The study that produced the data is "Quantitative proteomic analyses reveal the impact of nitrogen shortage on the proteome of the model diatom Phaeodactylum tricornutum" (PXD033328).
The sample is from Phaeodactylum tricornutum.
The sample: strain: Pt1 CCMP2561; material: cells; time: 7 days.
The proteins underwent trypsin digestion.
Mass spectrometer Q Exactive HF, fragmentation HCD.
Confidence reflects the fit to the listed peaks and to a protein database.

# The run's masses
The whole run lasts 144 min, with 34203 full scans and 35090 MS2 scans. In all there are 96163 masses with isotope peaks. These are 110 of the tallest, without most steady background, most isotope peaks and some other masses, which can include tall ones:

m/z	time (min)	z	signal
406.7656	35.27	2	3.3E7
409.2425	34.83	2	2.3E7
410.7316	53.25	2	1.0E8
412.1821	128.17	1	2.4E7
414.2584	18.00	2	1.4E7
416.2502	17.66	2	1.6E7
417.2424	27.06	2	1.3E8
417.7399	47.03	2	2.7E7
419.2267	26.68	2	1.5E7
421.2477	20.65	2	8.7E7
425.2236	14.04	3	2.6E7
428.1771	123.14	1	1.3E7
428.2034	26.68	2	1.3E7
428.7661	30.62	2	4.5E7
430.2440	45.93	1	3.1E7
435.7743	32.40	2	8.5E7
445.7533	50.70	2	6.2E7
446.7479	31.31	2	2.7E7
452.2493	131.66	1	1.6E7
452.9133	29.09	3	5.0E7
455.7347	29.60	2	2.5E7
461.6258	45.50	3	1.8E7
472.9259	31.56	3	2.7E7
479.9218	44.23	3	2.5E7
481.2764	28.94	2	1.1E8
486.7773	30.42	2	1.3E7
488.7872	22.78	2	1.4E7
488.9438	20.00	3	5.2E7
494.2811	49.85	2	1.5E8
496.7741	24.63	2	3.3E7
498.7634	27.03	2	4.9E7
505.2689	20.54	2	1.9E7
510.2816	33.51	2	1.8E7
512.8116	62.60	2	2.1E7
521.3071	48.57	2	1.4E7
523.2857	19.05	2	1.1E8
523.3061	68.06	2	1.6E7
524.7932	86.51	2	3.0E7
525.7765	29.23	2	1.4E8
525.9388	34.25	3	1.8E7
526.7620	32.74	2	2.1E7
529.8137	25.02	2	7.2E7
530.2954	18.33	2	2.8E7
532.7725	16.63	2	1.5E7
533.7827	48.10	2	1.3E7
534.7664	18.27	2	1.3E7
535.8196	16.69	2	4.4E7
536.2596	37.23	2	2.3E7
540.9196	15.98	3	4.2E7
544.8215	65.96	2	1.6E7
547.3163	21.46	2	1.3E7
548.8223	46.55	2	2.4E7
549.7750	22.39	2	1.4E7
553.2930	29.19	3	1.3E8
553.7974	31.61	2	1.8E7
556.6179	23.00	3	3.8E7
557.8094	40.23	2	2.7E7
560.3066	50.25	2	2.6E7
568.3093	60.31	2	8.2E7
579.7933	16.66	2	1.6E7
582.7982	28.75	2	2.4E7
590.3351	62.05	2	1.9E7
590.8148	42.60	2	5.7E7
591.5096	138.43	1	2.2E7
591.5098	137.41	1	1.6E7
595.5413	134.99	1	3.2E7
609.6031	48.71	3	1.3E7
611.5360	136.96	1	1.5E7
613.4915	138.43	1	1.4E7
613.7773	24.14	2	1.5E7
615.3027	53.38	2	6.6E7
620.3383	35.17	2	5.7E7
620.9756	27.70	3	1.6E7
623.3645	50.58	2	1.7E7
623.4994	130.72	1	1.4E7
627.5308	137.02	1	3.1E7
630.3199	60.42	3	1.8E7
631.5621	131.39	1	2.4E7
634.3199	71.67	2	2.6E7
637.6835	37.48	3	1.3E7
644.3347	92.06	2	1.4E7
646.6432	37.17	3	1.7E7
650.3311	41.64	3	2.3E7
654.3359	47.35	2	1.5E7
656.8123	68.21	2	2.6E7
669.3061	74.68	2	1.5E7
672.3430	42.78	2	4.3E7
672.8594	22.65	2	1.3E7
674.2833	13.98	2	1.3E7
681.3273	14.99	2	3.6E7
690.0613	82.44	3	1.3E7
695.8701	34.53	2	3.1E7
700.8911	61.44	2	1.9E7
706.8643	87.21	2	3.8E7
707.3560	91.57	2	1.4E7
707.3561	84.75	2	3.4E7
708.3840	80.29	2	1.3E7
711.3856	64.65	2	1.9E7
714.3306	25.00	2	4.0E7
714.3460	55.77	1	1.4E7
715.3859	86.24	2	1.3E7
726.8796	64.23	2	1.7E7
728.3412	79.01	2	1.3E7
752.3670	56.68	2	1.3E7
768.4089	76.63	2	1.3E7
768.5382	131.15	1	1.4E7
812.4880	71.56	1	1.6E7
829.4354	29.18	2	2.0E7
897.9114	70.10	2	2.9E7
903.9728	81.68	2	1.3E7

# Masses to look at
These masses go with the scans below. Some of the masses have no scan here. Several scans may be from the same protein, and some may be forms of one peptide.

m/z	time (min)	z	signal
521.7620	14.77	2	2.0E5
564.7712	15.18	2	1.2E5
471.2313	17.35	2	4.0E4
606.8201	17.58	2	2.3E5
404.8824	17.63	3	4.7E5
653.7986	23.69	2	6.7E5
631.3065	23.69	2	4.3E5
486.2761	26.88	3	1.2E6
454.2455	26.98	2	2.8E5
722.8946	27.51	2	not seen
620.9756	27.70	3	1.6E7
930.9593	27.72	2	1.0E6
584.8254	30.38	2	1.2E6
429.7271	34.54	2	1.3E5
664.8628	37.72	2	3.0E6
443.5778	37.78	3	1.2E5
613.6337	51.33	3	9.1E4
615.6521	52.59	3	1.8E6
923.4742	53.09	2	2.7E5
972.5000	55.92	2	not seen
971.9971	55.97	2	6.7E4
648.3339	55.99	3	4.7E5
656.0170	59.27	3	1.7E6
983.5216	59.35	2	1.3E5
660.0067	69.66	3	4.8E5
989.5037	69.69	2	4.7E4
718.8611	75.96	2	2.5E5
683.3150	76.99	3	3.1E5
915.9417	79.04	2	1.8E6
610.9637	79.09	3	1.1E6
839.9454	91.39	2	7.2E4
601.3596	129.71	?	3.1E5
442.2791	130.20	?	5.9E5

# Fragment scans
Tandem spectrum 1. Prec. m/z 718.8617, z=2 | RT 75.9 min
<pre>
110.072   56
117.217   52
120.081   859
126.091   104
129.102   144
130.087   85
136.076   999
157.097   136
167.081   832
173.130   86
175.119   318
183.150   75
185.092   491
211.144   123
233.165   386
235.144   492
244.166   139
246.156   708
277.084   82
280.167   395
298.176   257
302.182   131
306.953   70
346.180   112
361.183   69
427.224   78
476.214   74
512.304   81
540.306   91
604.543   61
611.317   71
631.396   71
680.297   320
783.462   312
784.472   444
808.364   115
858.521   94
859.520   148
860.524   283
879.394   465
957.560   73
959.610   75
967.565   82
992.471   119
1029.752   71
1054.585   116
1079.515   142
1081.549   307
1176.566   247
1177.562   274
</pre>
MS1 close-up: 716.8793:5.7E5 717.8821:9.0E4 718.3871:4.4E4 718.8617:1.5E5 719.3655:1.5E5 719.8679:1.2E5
Marked peaks: y1 175.119; y2 246.156; y3 361.183; y4 476.214; y6 680.297; y7 808.364; y8 879.394; y9 992.471; y10 1079.515; y11 1176.566; a2 233.165; int. LPS-H2O 280.167; int. LPS 298.176; imm F 120.081; y11 isotope 1177.562
Ranking:
1. FLPSLAQGFDDAR (0.99)
Protein: Spermine/spermidine synthase (PHATRDRAFT_55177, B7GDS3)

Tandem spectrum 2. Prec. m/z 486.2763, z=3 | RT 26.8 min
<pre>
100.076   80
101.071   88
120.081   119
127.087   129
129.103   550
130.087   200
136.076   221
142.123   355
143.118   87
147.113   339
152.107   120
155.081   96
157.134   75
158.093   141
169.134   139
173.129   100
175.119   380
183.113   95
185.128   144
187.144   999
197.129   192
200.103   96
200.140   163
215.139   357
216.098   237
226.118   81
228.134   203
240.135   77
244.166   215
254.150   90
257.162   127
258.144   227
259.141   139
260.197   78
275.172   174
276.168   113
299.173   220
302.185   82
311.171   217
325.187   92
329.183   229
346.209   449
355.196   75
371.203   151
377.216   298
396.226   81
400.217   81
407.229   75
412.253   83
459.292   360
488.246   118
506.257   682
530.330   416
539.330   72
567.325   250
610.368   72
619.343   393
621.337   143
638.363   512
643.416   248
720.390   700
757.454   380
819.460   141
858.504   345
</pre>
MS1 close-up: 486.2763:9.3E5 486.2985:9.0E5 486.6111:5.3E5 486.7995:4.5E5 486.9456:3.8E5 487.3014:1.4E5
Marked peaks: y1 175.119; y2 276.168; y3 377.216; y4 506.257; y5 619.343; y6 720.390; y7 819.460; b4 371.203; b6 567.325; b7 638.363; y1-NH3 158.093; y2-NH3 259.141; y4-H2O 488.246; b2-NH3 226.118; b7-NH3 621.337; b7-NH3++ 311.171; a6 539.330; a7 610.368; int. GPV 254.150; int. AGPV 325.187
Ranking:
1. KNAGPVAVTIETTR (0.99)
Protein: Uncharacterized protein (PHATRDRAFT_50236, B7GDE6)
Looks chimeric with: ITNLALAQK/2 at m/z 486.30, with y1 147.113; b2 215.139; y2 275.172; b3 329.183; y3 346.209; y4 459.292; y5 530.330; y6 643.416; y7 757.454; y8 858.504

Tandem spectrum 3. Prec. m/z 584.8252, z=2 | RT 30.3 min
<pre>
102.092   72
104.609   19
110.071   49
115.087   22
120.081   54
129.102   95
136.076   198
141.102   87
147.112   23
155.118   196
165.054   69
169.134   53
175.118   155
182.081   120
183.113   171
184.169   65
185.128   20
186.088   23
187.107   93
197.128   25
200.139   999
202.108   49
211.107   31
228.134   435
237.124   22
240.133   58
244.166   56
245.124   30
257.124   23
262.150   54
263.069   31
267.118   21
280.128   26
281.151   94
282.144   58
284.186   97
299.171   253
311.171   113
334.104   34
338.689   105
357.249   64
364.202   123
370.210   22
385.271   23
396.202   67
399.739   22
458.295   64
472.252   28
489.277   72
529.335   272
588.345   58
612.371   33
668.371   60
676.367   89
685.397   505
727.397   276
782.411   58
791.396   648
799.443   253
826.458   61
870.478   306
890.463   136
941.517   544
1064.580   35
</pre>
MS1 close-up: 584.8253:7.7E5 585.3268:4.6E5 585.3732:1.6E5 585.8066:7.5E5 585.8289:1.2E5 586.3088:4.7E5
Marked peaks: y1 175.118; y2 262.150; y4 489.277; y5 588.345; y6 685.397; y7 799.443; y8 870.478; y9 941.517; b2 228.134; b3 299.171; b4 370.210; y2-NH3 245.124; y4-NH3 472.252; y6-NH3 668.371; y7-NH3 782.411; b2-NH3 211.107; b3-NH3 282.144; b9-NH3 890.463; a2 200.139; int. PV-CO 169.134; int. IA 185.128; int. AN 186.088; int. PV 197.128; int. AAN 257.124; int. NPV 311.171
Ranking:
1. NIAANPVNISR (0.99)
Protein: Mitochondrial carrier (PTTT1_LOCUS15778, A0A8J9X3F5)

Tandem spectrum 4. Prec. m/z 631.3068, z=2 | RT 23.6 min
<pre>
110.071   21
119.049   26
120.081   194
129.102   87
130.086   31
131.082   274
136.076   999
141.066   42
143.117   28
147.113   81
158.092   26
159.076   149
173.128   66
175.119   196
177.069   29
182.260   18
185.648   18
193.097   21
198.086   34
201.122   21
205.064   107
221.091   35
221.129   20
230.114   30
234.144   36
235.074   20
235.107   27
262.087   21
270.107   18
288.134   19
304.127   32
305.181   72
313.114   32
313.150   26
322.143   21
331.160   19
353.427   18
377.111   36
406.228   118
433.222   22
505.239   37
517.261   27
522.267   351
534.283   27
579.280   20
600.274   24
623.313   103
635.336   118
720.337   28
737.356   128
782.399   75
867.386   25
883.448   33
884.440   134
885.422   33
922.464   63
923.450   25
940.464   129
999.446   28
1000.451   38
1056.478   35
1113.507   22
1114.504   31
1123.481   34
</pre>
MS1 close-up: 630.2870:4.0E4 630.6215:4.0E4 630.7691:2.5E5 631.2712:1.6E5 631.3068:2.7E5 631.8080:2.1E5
Marked peaks: y1 147.113; y2 234.144; y3 305.181; y4 406.228; y5 534.283; y6 635.336; y7 782.399; y8 883.448; y9 940.464; b2 159.076; b3 322.143; y1-H2O 129.102; y1-NH3 130.086; y5-NH3 517.261; y8-H2O++ 433.222; y9-H2O 922.464; y9-NH3 923.450; y11-NH3++ 579.280; b2-H2O 141.066; b3-H2O 304.127; a2 131.082; int. YG-CO 193.097; int. YG 221.091; int. TQ 230.114; int. AY 235.107; int. TQT-H2O 313.150; int. TQT 331.160; imm F 120.081; imm Y 136.076
Ranking:
1. SAYGTFTQTASK (0.99)
Protein: Mitochondrial carrier (PTTT1_LOCUS15778, A0A8J9X3F5)

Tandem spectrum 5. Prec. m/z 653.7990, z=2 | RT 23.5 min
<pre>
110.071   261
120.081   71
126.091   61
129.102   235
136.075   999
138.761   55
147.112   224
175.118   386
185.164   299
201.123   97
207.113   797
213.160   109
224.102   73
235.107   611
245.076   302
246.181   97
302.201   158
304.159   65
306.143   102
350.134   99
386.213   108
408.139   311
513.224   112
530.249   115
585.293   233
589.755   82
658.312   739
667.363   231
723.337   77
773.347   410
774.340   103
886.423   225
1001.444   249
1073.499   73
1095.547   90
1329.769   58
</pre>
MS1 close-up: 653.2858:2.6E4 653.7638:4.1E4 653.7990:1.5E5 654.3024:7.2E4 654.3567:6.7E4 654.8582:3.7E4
Marked peaks: y1 175.118; y2 304.159; y4 530.249; y6 658.312; y7 773.347; y8 886.423; y9 1001.444; b2 235.107; b3 306.143; y4-NH3 513.224; a2 207.113; int. YAD 350.134; imm Y 136.075
Ranking:
1. AYADIDGAPEER (0.99)
Protein: Elongation factor Tu, chloroplastic (tufA, A0T0K6)

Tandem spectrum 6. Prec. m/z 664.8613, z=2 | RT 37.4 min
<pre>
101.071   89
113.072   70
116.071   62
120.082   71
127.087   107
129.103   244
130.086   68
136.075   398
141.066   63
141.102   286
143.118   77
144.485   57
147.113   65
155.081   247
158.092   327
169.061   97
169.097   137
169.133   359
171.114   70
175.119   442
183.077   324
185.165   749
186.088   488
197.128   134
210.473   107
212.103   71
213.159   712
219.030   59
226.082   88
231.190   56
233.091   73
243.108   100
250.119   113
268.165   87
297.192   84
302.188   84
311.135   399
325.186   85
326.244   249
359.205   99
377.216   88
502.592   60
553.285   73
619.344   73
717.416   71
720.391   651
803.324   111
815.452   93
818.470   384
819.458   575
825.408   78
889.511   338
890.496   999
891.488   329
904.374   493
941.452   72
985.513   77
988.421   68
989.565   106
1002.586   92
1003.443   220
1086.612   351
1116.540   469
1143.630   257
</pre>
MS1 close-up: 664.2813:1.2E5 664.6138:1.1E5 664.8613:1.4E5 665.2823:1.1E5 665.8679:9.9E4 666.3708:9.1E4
Compared with scan 2, this peptide measures about 128.10 Da lighter. Shared peaks include scan 2's y1, y3, y5, y6 and y7. Moved by the same mass: scan 2's b4 to 243.108 (b3 here).
Marked peaks: y1 175.119; y3 377.216; y5 619.344; y6 720.391; y7 819.458; y8 890.496; y9 989.565; y10 1086.612; y11 1143.630; b2 186.088; b3 243.108; y3-H2O 359.205; b2-NH3 169.061; b3-NH3 226.082; a2 158.092; int. PVA 268.165; int. AGPV 325.186
Ranking:
1. NAGPVAVTIETTR (0.99)
Protein: Uncharacterized protein (PHATRDRAFT_50236, B7GDE6)

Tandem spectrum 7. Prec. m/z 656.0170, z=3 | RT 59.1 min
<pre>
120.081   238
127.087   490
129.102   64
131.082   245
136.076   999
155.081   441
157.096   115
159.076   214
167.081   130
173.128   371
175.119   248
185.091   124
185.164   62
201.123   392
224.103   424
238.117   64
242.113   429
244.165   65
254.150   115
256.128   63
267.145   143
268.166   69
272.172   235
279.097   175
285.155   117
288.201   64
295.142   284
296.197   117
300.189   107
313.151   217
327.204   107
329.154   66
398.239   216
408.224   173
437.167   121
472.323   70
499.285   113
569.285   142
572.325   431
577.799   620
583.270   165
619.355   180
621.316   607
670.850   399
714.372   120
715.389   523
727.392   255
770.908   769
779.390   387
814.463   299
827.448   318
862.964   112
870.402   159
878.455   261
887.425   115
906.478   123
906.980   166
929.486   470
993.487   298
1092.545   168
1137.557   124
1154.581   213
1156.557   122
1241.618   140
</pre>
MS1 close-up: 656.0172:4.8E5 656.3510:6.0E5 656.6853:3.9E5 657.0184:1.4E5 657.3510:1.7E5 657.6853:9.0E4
Marked peaks: y1 175.119; y2 272.172; y5 572.325; y8 887.425; y11 1154.581; y11++ 577.799; y12 1241.618; y12++ 621.316; y13++ 670.850; y14++ 727.392; y15++ 770.908; y16++ 827.448; y17++ 862.964; y18++ 906.478; b2 155.081; b3 242.113; b4 313.151; y8-NH3 870.402; y11-NH3 1137.557; y11-NH3++ 569.285; b3-H2O 224.103; b4-H2O 295.142; b5-H2O 408.224; a2 127.087; a4 285.155; int. SA-CO 131.082; int. PS-CO 157.096; int. SA 159.076; int. PS-H2O 167.081; int. LS-CO 173.128; int. PS 185.091; int. LS 201.123; int. PSA-H2O 238.117; int. PSA 256.128; int. PGI 268.166; int. SLV 300.189; int. PGIAED 583.270; y18++ isotope 906.980
Ranking:
1. GPSALSLVSPGIAEDSGRPR (0.99)
Protein: AAA+ ATPase domain-containing protein (PTTT1_LOCUS54, A0A8J9WY71)

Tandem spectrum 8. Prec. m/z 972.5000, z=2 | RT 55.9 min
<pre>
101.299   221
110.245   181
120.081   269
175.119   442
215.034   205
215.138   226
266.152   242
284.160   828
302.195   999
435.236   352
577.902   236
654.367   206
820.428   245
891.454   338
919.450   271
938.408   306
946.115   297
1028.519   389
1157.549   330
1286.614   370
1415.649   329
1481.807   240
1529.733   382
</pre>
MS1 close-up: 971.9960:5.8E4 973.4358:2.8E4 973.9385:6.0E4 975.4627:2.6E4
Marked peaks: y1 175.119; y3 435.236; y7 820.428; y8 891.454; y9 1028.519; y10 1157.549; y11 1286.614; y12 1415.649; b2 215.138; b3-H2O 284.160
Ranking:
1. ITSILEEEHANTGLPYR picked at isotope +1 (0.99)
Protein: Phospholipase/carboxylesterase/thioesterase domain-containing protein (PTTT1_LOCUS18482, A0A8J9X2Q3)

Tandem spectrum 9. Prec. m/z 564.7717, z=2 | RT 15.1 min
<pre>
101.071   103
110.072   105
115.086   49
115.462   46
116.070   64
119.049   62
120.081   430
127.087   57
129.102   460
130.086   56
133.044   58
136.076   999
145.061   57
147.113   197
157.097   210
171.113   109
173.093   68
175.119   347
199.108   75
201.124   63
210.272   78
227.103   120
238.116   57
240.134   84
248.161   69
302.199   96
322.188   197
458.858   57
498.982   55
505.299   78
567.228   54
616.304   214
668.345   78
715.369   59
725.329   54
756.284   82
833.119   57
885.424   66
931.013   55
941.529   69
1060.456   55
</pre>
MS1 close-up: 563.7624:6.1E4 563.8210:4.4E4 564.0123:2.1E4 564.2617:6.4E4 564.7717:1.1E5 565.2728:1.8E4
Marked peaks: y1 147.113; y2 248.161; y5 505.299; b2 157.097; y1-NH3 130.086; a2 129.102; imm C(cam) 133.044; imm Y 136.076
Ranking:
1. VGSGC[+57.0215]YSAVTK (0.90)
Protein: Exocyst subunit Exo70 family protein (PHATRDRAFT_47327, B7G2Z1)

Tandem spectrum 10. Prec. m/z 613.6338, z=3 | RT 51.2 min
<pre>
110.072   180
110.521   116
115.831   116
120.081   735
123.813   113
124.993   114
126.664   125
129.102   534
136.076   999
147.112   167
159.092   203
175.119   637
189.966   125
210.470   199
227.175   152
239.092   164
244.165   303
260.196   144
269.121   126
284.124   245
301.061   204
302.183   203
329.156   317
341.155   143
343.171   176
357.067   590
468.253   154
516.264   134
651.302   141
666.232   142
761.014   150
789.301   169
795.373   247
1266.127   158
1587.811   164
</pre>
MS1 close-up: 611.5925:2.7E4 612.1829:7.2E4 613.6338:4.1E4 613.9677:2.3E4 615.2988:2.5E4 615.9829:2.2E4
Marked peaks: none made
Ranking: unknown

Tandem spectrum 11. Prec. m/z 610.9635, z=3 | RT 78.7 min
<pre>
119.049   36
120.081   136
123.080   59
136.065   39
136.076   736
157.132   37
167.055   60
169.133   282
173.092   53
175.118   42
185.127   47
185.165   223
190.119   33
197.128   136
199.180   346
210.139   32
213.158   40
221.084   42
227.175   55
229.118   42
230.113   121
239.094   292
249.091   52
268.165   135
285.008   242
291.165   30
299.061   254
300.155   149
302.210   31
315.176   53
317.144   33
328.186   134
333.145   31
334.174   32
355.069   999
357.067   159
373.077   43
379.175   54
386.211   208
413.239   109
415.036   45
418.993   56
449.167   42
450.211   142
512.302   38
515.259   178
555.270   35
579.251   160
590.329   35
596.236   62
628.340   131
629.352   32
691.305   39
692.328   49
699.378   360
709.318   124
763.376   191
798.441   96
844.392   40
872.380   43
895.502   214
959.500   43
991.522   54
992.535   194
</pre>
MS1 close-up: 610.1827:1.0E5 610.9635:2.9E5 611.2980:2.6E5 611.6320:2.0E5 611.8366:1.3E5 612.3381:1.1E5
Marked peaks: y1 175.118; y3 379.175; y4 450.211; y5 579.251; y6 692.328; y7 763.376; y9 959.500; b2 249.091; b4 449.167; b5 596.236; b6 709.318; b7 872.380; y3-CH4SO 315.176; y4-CH4SO 386.211; y5-CH4SO 515.259; y6-CH4SO 628.340; y7-CH4SO 699.378; y8-CH4SO 798.441; y9-CH4SO 895.502; b6-H2O 691.305; a7 844.392; int. PVA 268.165; int. VAIE 413.239; imm F 120.081; imm Y 136.076
Ranking:
1. M[+15.9949]TAEFIYPVAIEAGM[+15.9949]R (0.99)
Protein: Elongation factor Tu, chloroplastic (tufA, A0T0K6)

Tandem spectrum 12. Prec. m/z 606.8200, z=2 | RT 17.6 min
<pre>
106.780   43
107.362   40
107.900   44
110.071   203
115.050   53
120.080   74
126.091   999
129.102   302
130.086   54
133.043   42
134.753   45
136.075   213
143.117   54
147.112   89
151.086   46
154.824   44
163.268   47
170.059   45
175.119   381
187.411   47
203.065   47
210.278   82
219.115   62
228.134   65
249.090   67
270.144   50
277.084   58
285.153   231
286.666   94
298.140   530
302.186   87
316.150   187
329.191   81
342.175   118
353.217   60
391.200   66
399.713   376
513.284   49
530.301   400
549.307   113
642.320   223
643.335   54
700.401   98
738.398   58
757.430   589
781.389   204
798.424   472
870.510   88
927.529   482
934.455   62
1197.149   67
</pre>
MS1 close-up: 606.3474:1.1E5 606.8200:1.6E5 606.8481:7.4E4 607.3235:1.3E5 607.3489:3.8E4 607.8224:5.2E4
Marked peaks: y1 175.119; y3 329.191; y5++ 286.666; y7 798.424; y7++ 399.713; y10++ 549.307; b2 203.065; b3 316.150; y7-NH3 781.389; y7-NH3++ 391.200; b3-H2O 298.140
Ranking:
1. DSLVPESRPGR (0.99)
Protein: AAA+ ATPase domain-containing protein (PTTT1_LOCUS54, A0A8J9WY71)

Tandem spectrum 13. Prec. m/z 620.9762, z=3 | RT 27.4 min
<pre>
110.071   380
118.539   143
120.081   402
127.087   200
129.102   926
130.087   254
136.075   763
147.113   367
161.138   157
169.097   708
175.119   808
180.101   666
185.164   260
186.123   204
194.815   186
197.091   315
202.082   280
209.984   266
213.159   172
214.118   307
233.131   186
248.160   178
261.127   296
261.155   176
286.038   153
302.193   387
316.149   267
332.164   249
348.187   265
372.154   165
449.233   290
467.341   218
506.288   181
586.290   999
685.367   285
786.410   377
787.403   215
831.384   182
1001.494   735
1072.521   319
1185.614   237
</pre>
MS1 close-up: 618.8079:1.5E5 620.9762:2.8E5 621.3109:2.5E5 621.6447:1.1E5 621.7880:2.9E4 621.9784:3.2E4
Marked peaks: y1 147.113; y2 261.155; y3 348.187; y4 449.233; y5 586.290; y6 685.367; y7 786.410; y9 1001.494; y10 1072.521; y11 1185.614; b2 214.118; y1-H2O 129.102; y1-NH3 130.087; b2-NH3 197.091; a2 186.123; int. SDL 316.149; int. M[+15.9949]LA 332.164; imm H 110.071
Ranking:
1. VNSDLM[+15.9949]LASQTVHTSNK (0.99)
Protein: Uncharacterized protein (PHATRDRAFT_50236, B7GDE6)

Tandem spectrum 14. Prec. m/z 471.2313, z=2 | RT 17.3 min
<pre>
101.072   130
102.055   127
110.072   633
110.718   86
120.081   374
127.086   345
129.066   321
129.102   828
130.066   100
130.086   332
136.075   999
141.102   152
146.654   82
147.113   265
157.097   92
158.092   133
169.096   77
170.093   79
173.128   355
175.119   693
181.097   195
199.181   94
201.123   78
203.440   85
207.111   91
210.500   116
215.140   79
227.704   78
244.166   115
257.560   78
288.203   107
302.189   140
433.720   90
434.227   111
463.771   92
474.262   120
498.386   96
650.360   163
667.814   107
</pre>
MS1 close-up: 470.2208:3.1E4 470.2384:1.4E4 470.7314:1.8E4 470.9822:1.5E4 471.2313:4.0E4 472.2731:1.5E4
Marked peaks: none made
Ranking: no peptide assigned

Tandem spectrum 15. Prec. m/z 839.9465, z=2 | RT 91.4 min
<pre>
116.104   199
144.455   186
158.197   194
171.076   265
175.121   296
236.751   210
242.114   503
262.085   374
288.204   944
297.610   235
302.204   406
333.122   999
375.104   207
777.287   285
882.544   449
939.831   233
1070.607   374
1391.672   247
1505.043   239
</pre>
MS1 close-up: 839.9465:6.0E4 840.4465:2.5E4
Marked peaks: y1 175.121; y2 288.204; y8 882.544; y10 1070.607; b2 262.085; b3 333.122; b13 1391.672; int. SPG 242.114
Ranking:
1. TC[+57.0215]ALYTSPGLLVDLR (0.90)
Protein: AB hydrolase-1 domain-containing protein (PTTT1_LOCUS12336, A0A8J9X264)

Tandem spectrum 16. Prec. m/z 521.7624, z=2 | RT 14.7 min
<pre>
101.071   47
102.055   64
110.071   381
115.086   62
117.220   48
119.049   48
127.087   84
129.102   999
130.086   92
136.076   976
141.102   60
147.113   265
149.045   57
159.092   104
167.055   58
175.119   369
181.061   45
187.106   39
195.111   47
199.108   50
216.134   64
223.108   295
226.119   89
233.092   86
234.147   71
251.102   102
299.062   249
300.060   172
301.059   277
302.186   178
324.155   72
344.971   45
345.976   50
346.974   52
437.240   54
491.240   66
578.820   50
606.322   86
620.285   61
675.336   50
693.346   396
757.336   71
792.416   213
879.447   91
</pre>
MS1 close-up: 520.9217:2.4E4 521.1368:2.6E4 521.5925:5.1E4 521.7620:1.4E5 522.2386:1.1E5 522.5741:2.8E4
Marked peaks: y1 175.119; y6 606.322; y7 693.346; y8 792.416; y9 879.447; b2 251.102; y7-H2O 675.336; b2-H2O 233.092; a2 223.108; imm Y 136.076
Ranking:
1. YSVSGSSTVR (0.90)
Protein: Uncharacterized protein (PTTT1_LOCUS54318, A0A8J9TFS3)

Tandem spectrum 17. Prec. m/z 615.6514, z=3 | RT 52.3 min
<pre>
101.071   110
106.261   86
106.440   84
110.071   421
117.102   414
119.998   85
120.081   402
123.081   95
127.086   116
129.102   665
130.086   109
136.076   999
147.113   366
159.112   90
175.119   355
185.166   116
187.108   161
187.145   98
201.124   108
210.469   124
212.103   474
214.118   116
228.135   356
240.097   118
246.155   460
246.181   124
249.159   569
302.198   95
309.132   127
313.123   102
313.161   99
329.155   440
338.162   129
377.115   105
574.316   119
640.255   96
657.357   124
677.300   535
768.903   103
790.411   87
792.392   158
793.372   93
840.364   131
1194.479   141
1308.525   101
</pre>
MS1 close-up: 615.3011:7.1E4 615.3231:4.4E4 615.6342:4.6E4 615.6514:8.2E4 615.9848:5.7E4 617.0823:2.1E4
Marked peaks: y1 147.113; y2 246.181; y6 574.316; b2 228.135; b7 792.392; y1-H2O 129.102; y1-NH3 130.086; y7-CH4SO 657.357; int. M[+15.9949]GGD 377.115; imm Q 101.071; imm H 110.071; imm F 120.081
Ranking:
1. VQQAVHEFLAM[+15.9949]GGDVVK picked at isotope +1 (0.90)
Protein: Uncharacterized protein (PHATRDRAFT_38175, B7G554)

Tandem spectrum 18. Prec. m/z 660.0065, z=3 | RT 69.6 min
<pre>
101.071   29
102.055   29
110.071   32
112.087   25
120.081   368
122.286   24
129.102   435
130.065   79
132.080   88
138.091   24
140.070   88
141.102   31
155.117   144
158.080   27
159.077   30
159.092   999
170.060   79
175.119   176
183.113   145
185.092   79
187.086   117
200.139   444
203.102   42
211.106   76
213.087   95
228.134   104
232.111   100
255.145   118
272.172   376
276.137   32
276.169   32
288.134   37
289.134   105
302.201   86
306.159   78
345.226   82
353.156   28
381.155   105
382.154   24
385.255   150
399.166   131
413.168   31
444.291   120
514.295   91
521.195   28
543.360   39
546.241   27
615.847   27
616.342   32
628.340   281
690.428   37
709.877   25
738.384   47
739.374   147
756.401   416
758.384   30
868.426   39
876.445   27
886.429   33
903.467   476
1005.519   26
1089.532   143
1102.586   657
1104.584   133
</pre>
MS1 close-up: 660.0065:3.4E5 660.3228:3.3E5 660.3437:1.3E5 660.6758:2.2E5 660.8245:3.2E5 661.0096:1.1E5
Marked peaks: y1 175.119; y3 345.226; y4 444.291; y5 543.360; y6 690.428; y9 1005.519; y10 1102.586; y11++ 615.847; b2 228.134; b2-NH3 211.106; a2 200.139; int. PGEE 413.168; imm E 102.055; imm R-NH3 112.087; imm F 120.081
Ranking:
1. NLNDSGFKPGEEFVVAVR (0.99)
Protein: Uncharacterized protein (PHATRDRAFT_48468, B7G789)

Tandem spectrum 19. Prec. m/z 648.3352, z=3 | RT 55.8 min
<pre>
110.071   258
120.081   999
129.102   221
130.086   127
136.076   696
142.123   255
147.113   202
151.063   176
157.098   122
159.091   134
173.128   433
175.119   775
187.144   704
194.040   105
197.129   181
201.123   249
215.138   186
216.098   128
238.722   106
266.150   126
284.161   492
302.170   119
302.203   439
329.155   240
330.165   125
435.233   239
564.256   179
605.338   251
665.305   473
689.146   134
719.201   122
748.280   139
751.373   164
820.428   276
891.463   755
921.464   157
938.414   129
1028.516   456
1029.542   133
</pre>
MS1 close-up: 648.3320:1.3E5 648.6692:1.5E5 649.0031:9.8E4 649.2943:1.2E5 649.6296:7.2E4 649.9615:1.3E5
Marked peaks: y1 175.119; y3 435.233; y5 605.338; y7 820.428; y8 891.463; y9 1028.516; b2 215.138; b3 302.170; y4-NH3++ 266.150; b2-H2O 197.129; b3-H2O 284.161; a2 187.144; int. SI-CO 173.128; int. SI 201.123; int. NT 216.098; imm H 110.071; imm Y 136.076
Ranking:
1. ITSILEEEHANTGLPYR (0.99)
Protein: Phospholipase/carboxylesterase/thioesterase domain-containing protein (PTTT1_LOCUS18482, A0A8J9X2Q3)

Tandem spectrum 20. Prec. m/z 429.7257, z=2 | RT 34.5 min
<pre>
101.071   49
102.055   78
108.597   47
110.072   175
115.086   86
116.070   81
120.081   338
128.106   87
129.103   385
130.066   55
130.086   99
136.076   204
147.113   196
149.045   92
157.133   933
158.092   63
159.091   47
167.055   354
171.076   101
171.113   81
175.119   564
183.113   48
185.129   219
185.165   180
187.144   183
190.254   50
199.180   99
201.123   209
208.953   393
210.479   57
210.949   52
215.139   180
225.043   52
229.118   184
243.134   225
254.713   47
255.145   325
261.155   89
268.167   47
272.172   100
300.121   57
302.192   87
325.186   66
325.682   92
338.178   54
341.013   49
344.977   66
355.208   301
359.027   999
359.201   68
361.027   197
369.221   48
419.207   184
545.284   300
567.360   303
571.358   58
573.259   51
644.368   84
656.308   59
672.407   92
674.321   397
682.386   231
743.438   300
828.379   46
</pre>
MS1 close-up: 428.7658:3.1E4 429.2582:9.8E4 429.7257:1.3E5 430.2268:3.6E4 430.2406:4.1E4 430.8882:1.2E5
Marked peaks: y1 175.119; y2 272.172; y3 359.201; y4 545.284; y5 674.321; b2 185.129; y1-NH3 158.092; y2-NH3 255.145; y5-H2O 656.308; a2 157.133; imm E 102.055; imm W 159.091
Ranking:
1. ALEWSPR (0.90)
Protein: NAD-dependent epimerase/dehydratase domain-containing protein (PHATRDRAFT_44401, B7FTZ2)

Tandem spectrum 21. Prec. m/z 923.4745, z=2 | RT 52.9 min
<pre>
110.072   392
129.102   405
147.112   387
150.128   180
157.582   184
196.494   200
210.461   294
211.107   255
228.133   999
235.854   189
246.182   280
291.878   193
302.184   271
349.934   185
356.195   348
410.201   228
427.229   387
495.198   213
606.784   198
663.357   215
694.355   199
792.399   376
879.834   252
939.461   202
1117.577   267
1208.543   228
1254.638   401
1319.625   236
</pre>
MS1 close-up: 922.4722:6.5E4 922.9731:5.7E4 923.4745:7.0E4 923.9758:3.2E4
Marked peaks: y1 147.112; y2 246.182; b2 228.133; b3 356.195; b4 427.229; b6 663.357; b7 792.399; b8 939.461; y1-H2O 129.102; b2-NH3 211.107; b4-NH3 410.201; imm H 110.072
Ranking:
1. VQQAVHEFLAM[+15.9949]GGDVVK picked at isotope +2 (0.99)
Protein: Uncharacterized protein (PHATRDRAFT_38175, B7G554)

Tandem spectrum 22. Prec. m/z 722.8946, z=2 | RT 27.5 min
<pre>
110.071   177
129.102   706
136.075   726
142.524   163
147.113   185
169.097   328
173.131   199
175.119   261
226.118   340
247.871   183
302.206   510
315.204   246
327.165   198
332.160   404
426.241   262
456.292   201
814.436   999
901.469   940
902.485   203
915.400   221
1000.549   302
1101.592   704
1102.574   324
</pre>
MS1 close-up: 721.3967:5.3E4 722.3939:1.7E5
Marked peaks: y1 175.119; y8 814.436; y9 901.469; y10 1000.549; y11 1101.592; b2-H2O 169.097; b3-H2O 226.118; b5-H2O 426.241
Ranking:
1. VSGVTVSPGTPVTSR picked at isotope +1 (0.90)
Protein: Uncharacterized protein (PHATRDRAFT_48468, B7G789)

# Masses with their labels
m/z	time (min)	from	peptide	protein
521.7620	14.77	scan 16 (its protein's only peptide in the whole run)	YSVSGSSTVR	Uncharacterized protein (A0A8J9TFS3) (rests on one peptide)
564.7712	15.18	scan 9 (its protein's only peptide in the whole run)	VGSGC[+57.0215]YSAVTK	Exocyst subunit Exo70 family protein (B7G2Z1) (rests on one peptide)
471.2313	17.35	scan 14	not assigned	-
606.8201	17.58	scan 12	DSLVPESRPGR	AAA+ ATPase domain-containing protein (A0A8J9WY71)
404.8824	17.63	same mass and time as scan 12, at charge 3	DSLVPESRPGR	AAA+ ATPase domain-containing protein (A0A8J9WY71)
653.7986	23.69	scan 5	AYADIDGAPEER	tufA
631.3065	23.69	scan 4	SAYGTFTQTASK	Mitochondrial carrier (A0A8J9X3F5)
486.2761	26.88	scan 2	KNAGPVAVTIETTR	Uncharacterized protein (B7GDE6)
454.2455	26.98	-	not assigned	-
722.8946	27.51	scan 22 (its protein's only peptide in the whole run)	VSGVTVSPGTPVTSR picked at isotope +1	Uncharacterized protein (B7G789) (rests on one peptide)
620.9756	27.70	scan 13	VNSDLM[+15.9949]LASQTVHTSNK	Uncharacterized protein (B7GDE6)
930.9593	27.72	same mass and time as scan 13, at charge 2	VNSDLM[+15.9949]LASQTVHTSNK	Uncharacterized protein (B7GDE6)
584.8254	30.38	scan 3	NIAANPVNISR	Mitochondrial carrier (A0A8J9X3F5)
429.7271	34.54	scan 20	ALEWSPR	NAD-dependent epimerase/dehydratase domain-containing protein (B7FTZ2)
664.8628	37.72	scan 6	NAGPVAVTIETTR	Uncharacterized protein (B7GDE6)
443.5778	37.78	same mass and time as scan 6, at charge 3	NAGPVAVTIETTR	Uncharacterized protein (B7GDE6)
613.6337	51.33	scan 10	not assigned	-
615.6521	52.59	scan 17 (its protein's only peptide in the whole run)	VQQAVHEFLAM[+15.9949]GGDVVK picked at isotope +1	Uncharacterized protein (B7G554) (rests on one peptide)
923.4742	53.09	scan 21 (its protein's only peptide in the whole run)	VQQAVHEFLAM[+15.9949]GGDVVK picked at isotope +2	Uncharacterized protein (B7G554) (rests on one peptide)
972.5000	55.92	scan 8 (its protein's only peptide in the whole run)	ITSILEEEHANTGLPYR picked at isotope +1	Phospholipase/carboxylesterase/thioesterase domain-containing protein (A0A8J9X2Q3) (rests on one peptide)
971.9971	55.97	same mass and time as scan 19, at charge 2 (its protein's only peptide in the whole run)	ITSILEEEHANTGLPYR	Phospholipase/carboxylesterase/thioesterase domain-containing protein (A0A8J9X2Q3) (rests on one peptide)
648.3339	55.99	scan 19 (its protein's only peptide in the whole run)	ITSILEEEHANTGLPYR	Phospholipase/carboxylesterase/thioesterase domain-containing protein (A0A8J9X2Q3) (rests on one peptide)
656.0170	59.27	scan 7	GPSALSLVSPGIAEDSGRPR	AAA+ ATPase domain-containing protein (A0A8J9WY71)
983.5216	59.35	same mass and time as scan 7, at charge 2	GPSALSLVSPGIAEDSGRPR	AAA+ ATPase domain-containing protein (A0A8J9WY71)
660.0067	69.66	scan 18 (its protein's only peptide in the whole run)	NLNDSGFKPGEEFVVAVR	Uncharacterized protein (B7G789) (rests on one peptide)
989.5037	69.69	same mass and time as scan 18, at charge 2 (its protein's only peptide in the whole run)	NLNDSGFKPGEEFVVAVR	Uncharacterized protein (B7G789) (rests on one peptide)
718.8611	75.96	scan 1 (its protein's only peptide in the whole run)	FLPSLAQGFDDAR	Spermine/spermidine synthase (B7GDS3) (rests on one peptide)
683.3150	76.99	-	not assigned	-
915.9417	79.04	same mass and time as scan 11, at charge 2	M[+15.9949]TAEFIYPVAIEAGM[+15.9949]R	tufA
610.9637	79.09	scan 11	M[+15.9949]TAEFIYPVAIEAGM[+15.9949]R	tufA
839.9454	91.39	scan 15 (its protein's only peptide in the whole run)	TC[+57.0215]ALYTSPGLLVDLR	AB hydrolase-1 domain-containing protein (A0A8J9X264) (rests on one peptide)
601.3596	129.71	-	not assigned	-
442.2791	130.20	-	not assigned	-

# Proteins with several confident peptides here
- Scans 2, 6 and 13: 3 peptides of Uncharacterized protein (PHATRDRAFT_50236, B7GDE6). These scans cover residues 30-43 and 184-200 of its 264 residues.
- Scans 3 and 4: 2 peptides of Mitochondrial carrier (PTTT1_LOCUS15778, A0A8J9X3F5). These scans cover residues 107-117 and 191-202 of its 247 residues.
- Scans 5 and 11: 2 peptides of Elongation factor Tu, chloroplastic (tufA, A0T0K6). These scans cover residues 46-57 and 374-389 of its 409 residues.
- Scans 7 and 12: 2 peptides of AAA+ ATPase domain-containing protein (PTTT1_LOCUS54, A0A8J9WY71). These scans cover residues 33-63 of its 217 residues.
- Scans 18 and 22: 2 peptides of Uncharacterized protein (PHATRDRAFT_48468, B7G789). These scans cover residues 154-168 and 263-280 of its 431 residues.